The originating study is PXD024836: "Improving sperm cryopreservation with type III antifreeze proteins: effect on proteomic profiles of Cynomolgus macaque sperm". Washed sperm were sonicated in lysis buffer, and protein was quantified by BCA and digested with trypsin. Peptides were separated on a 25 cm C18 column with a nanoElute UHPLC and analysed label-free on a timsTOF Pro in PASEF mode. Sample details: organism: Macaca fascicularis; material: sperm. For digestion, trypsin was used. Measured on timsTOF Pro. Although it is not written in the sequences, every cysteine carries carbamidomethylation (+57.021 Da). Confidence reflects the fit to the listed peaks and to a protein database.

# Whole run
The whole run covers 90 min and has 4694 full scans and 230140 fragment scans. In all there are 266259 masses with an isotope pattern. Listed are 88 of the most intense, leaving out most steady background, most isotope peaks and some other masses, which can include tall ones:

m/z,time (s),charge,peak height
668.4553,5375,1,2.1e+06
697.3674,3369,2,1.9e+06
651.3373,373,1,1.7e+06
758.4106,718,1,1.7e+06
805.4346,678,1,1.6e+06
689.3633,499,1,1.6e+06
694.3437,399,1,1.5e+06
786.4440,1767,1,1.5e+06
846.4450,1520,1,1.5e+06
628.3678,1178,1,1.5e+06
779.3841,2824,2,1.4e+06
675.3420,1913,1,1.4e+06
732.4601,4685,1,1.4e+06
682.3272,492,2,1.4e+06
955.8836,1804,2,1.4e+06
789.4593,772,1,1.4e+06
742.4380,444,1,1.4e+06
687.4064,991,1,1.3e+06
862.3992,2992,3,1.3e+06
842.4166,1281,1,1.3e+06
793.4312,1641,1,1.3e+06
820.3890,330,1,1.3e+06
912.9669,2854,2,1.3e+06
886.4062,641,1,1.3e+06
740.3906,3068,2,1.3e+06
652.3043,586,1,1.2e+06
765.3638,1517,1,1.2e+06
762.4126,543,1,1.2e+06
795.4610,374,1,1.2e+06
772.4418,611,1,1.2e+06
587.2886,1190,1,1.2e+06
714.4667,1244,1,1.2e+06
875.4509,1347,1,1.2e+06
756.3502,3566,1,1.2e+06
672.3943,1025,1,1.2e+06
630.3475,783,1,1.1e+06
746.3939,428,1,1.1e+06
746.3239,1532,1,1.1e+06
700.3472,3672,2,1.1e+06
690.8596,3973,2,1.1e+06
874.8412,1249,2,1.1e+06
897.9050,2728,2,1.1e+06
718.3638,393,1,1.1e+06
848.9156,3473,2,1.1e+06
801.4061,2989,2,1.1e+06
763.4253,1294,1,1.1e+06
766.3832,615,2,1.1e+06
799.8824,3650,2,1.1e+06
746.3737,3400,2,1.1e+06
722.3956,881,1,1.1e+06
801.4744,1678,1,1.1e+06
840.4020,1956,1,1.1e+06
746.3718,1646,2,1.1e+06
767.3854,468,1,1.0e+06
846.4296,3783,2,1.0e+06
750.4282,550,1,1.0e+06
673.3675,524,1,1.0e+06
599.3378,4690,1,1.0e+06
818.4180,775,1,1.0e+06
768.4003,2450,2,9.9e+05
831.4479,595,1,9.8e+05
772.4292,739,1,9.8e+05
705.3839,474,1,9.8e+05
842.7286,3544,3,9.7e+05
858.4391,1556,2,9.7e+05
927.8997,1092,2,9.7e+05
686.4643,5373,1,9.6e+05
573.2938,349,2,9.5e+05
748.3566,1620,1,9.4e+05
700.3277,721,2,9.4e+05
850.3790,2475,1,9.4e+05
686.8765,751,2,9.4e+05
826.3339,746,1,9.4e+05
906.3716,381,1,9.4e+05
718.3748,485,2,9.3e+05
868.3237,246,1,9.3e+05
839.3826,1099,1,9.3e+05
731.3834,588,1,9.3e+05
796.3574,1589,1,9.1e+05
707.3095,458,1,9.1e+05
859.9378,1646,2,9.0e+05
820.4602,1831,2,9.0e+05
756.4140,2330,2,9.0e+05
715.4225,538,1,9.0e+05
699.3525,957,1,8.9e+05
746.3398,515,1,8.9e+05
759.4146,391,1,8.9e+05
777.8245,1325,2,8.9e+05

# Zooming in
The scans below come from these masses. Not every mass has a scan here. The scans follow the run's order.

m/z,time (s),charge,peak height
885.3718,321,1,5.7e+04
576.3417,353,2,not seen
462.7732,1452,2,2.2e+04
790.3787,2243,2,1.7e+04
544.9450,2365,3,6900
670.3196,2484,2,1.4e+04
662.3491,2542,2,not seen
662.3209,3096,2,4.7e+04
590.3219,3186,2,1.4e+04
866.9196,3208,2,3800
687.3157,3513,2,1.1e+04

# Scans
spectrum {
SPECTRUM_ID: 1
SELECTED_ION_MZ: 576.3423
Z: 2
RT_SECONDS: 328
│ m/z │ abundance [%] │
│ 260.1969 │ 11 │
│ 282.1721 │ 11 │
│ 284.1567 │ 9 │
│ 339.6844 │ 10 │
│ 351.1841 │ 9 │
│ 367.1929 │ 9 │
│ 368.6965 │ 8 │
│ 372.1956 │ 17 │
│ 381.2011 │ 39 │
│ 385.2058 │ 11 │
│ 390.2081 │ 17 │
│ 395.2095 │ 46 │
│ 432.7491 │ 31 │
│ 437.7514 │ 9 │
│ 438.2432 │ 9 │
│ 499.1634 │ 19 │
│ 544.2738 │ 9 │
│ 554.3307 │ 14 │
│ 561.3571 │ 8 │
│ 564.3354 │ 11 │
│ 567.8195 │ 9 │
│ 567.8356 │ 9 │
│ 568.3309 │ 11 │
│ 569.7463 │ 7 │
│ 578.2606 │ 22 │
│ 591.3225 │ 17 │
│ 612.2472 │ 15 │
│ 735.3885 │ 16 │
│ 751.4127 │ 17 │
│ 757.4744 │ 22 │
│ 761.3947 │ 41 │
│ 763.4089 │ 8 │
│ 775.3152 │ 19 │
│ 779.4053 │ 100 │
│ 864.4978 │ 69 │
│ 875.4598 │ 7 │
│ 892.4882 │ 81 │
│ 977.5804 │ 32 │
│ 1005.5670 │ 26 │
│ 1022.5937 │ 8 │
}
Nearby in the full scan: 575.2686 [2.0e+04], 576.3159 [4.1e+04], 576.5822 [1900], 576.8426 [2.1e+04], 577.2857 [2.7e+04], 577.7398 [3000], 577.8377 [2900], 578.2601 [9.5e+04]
Candidate peptides:
1. RTHPVSTIIK 0.98
Explained peaks: y2 = 260.1969, int. PVS = 284.1567, b6^2 = 339.6844, b7-H2O^2 = 381.2011, int. PVST = 385.2058, b7^2 = 390.2081, b3 = 395.2095, b8-H2O^2 = 437.7514, b8-NH3^2 = 438.2432, y5 = 561.3571, prec-NH3^2 = 567.8356, b5 = 591.3225, a7 = 751.4127, y7 = 757.4744, b7-H2O = 761.3947, b7 = 779.4053, a8 = 864.4978, b8-NH3 = 875.4598, b8 = 892.4882, y9-H2O = 977.5804, b9 = 1005.5670

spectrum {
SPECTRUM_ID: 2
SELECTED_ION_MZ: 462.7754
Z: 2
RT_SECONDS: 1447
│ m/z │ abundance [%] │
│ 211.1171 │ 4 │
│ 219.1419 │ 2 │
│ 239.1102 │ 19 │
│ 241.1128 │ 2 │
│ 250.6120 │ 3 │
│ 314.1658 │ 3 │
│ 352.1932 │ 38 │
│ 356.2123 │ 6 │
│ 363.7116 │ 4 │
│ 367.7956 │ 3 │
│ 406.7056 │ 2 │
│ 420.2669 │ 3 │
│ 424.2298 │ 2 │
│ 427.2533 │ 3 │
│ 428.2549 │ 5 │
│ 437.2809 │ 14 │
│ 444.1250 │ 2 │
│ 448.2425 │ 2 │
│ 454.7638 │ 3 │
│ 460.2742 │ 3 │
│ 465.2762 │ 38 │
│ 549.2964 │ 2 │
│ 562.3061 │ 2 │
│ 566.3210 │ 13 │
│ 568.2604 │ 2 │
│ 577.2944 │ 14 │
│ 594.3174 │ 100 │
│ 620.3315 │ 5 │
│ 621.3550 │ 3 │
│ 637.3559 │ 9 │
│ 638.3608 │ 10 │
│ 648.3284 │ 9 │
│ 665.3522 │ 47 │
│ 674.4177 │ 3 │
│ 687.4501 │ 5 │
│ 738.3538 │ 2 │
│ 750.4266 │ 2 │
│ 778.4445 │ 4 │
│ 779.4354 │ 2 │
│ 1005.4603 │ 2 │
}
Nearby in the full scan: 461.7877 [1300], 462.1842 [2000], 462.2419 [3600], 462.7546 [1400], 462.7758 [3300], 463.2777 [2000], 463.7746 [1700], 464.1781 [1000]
Candidate peptides:
1. HITLALEK 0.75
Explained peaks: b3 = 352.1932, int. LALE = 427.2533, y4 = 460.2742, b4 = 465.2762, y6 = 674.4177, b7 = 778.4445

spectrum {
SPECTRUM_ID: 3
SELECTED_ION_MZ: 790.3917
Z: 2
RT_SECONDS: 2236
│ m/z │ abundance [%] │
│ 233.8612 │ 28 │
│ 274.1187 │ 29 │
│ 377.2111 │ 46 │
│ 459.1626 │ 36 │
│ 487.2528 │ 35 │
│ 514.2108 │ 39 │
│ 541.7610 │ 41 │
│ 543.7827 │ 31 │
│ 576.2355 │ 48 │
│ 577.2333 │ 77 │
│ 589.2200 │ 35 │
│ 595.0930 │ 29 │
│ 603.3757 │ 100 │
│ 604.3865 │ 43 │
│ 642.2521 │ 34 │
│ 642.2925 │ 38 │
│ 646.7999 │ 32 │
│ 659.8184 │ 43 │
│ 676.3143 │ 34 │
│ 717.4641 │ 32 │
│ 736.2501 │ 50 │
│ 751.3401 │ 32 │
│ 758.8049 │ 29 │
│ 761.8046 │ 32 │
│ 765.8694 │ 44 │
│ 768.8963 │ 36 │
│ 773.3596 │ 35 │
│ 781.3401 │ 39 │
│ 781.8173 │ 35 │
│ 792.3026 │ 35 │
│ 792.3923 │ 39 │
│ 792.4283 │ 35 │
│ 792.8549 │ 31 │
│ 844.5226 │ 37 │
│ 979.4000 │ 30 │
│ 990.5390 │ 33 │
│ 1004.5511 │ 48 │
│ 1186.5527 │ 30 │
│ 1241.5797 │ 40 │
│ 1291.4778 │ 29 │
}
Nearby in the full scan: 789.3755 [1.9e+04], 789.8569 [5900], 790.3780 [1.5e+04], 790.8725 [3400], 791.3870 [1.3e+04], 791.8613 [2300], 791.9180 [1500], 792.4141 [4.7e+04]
Candidate peptides:
1. AFDNQCQILLTTR 0.90
Explained peaks: y3 = 377.2111, b5 = 576.2355, y5 = 603.3757, y7 = 844.5226, y8 = 1004.5511, b10-NH3 = 1186.5527

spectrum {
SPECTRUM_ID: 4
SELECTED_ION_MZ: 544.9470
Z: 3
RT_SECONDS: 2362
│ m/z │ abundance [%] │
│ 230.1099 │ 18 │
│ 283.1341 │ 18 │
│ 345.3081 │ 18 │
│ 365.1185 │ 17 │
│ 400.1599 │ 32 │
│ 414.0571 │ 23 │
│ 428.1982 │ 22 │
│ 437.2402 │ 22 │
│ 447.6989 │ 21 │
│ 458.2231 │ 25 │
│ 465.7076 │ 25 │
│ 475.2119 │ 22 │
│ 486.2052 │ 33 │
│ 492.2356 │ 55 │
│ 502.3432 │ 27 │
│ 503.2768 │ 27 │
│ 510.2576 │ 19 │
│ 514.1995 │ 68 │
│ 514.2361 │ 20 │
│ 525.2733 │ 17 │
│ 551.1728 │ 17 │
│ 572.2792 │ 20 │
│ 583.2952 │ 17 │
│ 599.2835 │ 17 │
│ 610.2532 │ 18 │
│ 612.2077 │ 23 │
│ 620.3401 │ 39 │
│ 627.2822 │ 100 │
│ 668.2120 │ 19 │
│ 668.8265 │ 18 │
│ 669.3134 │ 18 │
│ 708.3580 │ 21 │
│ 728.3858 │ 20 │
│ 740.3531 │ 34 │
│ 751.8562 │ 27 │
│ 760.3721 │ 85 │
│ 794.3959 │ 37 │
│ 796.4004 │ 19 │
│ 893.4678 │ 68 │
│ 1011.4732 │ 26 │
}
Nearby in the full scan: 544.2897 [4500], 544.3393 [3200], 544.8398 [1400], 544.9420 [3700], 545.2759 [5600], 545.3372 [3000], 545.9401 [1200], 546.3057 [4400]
Candidate peptides:
1. INFDHIVSSKPQTF 0.90
Explained peaks: int. FDH = 400.1599, y4-NH3 = 475.2119, y4 = 492.2356, int. NFDH = 514.1995, a5 = 599.2835, b5-NH3 = 610.2532, y5 = 620.3401, b5 = 627.2822, b6 = 740.3531, y13-NH3^2 = 751.8562, y13^2 = 760.3721, y7 = 794.3959, y8 = 893.4678

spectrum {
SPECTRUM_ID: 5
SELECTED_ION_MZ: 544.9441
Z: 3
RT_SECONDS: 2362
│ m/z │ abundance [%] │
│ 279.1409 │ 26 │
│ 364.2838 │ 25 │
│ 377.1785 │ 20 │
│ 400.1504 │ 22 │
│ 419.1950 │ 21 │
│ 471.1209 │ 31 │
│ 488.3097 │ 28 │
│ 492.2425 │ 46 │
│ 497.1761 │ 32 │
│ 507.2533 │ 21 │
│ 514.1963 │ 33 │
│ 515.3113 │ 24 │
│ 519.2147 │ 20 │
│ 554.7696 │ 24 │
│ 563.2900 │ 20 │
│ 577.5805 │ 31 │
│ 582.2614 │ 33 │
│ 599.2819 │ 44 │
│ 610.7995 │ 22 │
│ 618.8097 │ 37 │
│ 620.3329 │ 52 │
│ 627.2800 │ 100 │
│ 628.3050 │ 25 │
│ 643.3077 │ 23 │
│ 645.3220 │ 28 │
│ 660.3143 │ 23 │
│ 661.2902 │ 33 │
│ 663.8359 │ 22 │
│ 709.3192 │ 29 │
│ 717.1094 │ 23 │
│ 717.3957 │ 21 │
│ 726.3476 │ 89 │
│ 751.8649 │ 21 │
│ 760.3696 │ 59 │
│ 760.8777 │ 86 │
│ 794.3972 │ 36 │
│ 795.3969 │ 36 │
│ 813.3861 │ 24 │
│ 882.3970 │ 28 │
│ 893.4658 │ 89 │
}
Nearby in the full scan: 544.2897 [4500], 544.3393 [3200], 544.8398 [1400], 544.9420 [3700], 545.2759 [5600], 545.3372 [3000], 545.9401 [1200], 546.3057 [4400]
The same precursor as scan 4 and at about the same time. Shared peaks include scan 4's b5, y4, y5, y7, y8 and y13^2.
Candidate peptides:
1. INFDHIVSSKPQTF 0.90
Explained peaks: y3-H2O = 377.1785, y4 = 492.2425, b9^2 = 507.2533, int. NFDH = 514.1963, y10-H2O^2 = 563.2900, y5 = 620.3329, b5 = 627.2800, y13-NH3^2 = 751.8649, y13^2 = 760.3696, y13^2 M+1 = 760.8777, y7 = 794.3972, y7 M+1 = 795.3969, y8 = 893.4658

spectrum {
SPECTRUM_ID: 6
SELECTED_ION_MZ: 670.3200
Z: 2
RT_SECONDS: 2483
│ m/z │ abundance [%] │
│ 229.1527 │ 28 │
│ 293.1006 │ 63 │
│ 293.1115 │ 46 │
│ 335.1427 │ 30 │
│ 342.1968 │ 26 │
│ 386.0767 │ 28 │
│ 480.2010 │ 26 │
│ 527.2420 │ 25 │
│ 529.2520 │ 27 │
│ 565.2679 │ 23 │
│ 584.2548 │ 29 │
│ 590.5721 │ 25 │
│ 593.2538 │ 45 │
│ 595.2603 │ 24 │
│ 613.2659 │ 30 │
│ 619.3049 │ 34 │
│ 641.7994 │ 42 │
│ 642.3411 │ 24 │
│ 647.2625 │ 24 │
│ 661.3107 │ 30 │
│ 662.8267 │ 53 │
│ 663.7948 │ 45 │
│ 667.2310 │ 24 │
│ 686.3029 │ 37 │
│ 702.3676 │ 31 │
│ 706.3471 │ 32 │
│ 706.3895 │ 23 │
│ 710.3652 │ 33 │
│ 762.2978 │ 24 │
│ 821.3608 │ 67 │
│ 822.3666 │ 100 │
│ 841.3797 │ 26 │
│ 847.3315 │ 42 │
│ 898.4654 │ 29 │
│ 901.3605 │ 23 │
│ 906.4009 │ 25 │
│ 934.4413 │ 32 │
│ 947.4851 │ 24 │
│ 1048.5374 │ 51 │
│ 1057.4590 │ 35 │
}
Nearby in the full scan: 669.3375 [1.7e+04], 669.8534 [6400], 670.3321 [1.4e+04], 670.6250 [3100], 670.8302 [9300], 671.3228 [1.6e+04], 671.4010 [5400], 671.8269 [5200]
Candidate peptides:
1. YELIDIPM[Oxidation]DSK 0.99
Explained peaks: b2 = 293.1115, y5-CH4SO = 529.2520, y5 = 593.2538, y6-CH4SO = 642.3411, prec-H2O^2 = 661.3107, y6 = 706.3471, y7 = 821.3608, y8 = 934.4413

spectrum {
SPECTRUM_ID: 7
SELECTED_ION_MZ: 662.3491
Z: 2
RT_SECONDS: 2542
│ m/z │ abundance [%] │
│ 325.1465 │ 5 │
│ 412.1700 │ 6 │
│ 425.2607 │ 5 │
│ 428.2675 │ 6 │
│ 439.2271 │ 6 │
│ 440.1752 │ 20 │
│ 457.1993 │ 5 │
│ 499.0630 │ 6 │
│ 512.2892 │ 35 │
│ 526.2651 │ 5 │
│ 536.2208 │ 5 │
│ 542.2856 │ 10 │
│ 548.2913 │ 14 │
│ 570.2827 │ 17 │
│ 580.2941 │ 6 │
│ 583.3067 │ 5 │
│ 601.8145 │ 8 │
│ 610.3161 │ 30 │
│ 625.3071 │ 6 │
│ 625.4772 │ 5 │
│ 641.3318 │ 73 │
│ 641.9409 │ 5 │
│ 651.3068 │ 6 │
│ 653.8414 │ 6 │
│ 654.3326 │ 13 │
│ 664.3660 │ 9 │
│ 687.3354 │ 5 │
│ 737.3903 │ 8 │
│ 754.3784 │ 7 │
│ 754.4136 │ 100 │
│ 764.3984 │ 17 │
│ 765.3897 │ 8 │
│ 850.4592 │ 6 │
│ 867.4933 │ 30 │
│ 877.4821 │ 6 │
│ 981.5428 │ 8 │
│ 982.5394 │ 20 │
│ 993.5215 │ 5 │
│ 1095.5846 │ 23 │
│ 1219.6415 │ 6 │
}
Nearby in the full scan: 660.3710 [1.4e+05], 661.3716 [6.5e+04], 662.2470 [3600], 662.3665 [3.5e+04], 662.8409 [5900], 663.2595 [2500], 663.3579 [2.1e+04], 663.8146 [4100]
Candidate peptides:
1. DLNNLLESHLR 0.99
Explained peaks: b3-H2O = 325.1465, y3 = 425.2607, b4-NH3 = 440.1752, b4 = 457.1993, y4 = 512.2892, a5 = 542.2856, y9^2 = 548.2913, b5 = 570.2827, y5 = 641.3318, prec-NH3^2 = 653.8414, y6-NH3 = 737.3903, y6 = 754.4136, y7-NH3 = 850.4592, y7 = 867.4933, y8 = 981.5428, y9 = 1095.5846

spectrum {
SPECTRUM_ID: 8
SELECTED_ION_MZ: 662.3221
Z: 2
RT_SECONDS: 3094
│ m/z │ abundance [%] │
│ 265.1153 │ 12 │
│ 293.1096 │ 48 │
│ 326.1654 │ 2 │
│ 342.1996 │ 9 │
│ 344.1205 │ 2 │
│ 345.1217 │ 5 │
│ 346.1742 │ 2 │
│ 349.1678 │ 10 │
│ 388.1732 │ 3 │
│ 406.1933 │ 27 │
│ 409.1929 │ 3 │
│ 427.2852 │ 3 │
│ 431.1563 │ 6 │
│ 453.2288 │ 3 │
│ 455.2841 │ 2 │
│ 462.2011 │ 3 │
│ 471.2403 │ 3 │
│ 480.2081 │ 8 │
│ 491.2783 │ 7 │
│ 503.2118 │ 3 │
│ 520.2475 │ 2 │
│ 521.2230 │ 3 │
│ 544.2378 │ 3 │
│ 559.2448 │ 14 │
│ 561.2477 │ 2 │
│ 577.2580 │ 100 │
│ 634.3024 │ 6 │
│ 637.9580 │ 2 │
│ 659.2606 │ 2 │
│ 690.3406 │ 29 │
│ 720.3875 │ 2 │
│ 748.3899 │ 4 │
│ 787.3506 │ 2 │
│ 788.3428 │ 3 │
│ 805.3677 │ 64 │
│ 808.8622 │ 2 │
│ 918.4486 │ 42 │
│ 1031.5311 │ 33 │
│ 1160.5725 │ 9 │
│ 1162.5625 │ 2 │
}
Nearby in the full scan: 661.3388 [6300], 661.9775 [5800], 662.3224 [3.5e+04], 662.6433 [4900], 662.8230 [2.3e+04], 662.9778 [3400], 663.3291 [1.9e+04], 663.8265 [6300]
Relative to scan 6, this peptide measures about 16.00 Da lighter. Shared peaks include scan 6's b2. Shifted by that mass: that scan's y5 to 577.2580, y6 to 690.3406, y7 to 805.3677, y8 to 918.4486.
Candidate peptides:
1. YELIDIPMDSK 0.99
Explained peaks: a2 = 265.1153, b2 = 293.1096, int. DIP = 326.1654, int. LID = 342.1996, int. PMD = 344.1205, y3 = 349.1678, b3 = 406.1933, int. PMDS = 431.1563, int. LIDI = 455.2841, y4-H2O = 462.2011, int. ELID = 471.2403, y4 = 480.2081, y5-H2O = 559.2448, y5 = 577.2580, b5 = 634.3024, y6 = 690.3406, y7-H2O = 787.3506, y7-NH3 = 788.3428, y7 = 805.3677, y8 = 918.4486, y9 = 1031.5311, y10 = 1160.5725

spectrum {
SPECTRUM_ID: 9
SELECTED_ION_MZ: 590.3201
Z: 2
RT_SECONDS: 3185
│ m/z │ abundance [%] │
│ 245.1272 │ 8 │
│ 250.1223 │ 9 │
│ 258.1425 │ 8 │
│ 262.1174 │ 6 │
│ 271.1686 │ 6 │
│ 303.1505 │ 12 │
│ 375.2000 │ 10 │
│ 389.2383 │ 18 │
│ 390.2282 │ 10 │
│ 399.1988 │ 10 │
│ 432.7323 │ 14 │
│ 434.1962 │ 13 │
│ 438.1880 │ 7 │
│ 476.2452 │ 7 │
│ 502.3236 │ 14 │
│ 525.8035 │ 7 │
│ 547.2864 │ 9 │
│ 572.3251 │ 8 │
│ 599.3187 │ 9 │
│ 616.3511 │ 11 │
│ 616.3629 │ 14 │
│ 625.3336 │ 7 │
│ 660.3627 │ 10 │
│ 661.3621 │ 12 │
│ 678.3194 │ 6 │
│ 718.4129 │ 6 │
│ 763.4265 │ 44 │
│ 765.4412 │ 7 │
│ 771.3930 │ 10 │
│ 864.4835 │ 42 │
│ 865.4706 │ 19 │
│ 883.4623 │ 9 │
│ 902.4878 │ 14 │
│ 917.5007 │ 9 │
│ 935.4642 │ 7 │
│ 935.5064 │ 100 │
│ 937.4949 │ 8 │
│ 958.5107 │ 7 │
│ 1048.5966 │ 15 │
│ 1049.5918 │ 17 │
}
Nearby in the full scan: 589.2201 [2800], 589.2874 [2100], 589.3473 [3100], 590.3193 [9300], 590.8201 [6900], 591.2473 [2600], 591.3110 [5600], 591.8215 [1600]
Candidate peptides:
1. MLATFNLLEK 0.99
Explained peaks: b2 = 245.1272, y2-H2O = 258.1425, int. FN = 262.1174, int. FNL = 375.2000, y3 = 389.2383, b4-H2O = 399.1988, int. TFNL = 476.2452, y4 = 502.3236, y5 = 616.3629, b6 = 678.3194, y6 = 763.4265, y7 = 864.4835, y8-H2O = 917.5007, y8 = 935.5064, y9 = 1048.5966, y9 M+1 = 1049.5918

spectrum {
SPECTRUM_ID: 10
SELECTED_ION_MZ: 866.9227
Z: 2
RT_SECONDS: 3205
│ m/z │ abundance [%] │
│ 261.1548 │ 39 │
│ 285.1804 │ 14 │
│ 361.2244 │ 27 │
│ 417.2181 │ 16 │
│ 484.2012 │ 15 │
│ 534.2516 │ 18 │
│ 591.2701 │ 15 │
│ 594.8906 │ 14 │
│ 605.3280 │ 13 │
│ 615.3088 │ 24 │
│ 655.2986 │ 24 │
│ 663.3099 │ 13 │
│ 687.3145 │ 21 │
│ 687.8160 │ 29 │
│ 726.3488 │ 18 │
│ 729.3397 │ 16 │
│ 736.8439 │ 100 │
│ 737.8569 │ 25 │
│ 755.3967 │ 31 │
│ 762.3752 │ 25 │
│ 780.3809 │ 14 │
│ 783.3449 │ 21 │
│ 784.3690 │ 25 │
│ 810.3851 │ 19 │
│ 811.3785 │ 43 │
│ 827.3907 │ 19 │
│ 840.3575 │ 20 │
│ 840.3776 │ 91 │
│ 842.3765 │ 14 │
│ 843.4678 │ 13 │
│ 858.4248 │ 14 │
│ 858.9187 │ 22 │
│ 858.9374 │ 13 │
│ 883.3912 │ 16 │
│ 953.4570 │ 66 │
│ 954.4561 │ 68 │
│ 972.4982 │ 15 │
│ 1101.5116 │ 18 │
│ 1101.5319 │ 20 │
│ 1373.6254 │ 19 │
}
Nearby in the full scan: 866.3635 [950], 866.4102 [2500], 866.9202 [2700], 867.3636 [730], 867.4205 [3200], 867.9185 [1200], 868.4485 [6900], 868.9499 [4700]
Candidate peptides: unassigned

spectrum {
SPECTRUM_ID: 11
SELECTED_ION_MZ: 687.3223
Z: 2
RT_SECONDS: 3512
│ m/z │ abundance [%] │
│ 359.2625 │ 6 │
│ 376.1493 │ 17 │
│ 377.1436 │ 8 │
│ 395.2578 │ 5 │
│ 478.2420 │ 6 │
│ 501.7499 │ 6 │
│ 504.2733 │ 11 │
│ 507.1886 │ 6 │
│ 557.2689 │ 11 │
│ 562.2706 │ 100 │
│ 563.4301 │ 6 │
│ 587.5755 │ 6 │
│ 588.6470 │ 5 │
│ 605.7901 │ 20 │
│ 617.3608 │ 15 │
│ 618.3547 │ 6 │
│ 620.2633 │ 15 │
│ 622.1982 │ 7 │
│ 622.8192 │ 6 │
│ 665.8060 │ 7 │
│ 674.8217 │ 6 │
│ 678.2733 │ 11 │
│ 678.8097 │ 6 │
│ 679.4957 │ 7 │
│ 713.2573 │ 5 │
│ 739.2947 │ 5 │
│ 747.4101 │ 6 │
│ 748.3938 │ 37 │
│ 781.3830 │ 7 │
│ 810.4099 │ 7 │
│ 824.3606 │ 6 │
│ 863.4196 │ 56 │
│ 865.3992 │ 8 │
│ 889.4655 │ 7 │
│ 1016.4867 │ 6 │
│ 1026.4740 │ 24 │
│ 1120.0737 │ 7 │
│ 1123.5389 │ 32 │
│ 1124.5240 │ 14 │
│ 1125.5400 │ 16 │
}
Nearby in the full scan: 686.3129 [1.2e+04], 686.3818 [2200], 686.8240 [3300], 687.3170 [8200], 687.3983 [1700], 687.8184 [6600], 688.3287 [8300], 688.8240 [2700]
Candidate peptides:
1. YSPYDMLESIR 0.99
Explained peaks: int. PYD = 376.1493, y4 = 504.2733, int. PYDM = 507.1886, y9^2 = 562.2706, y10^2 = 605.7901, y5 = 617.3608, prec-NH3^2 = 678.8097, y6 = 748.3938, y7 = 863.4196, y8 = 1026.4740, y9 = 1123.5389

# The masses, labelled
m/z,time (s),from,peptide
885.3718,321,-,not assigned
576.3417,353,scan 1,RTHPVSTIIK
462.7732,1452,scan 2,HITLALEK (uncertain)
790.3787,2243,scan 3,AFDNQCQILLTTR
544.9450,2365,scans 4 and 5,INFDHIVSSKPQTF
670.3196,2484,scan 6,YELIDIPM[Oxidation]DSK
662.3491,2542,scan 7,DLNNLLESHLR
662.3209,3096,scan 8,YELIDIPMDSK
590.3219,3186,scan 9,MLATFNLLEK
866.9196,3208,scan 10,not assigned
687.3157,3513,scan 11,YSPYDMLESIR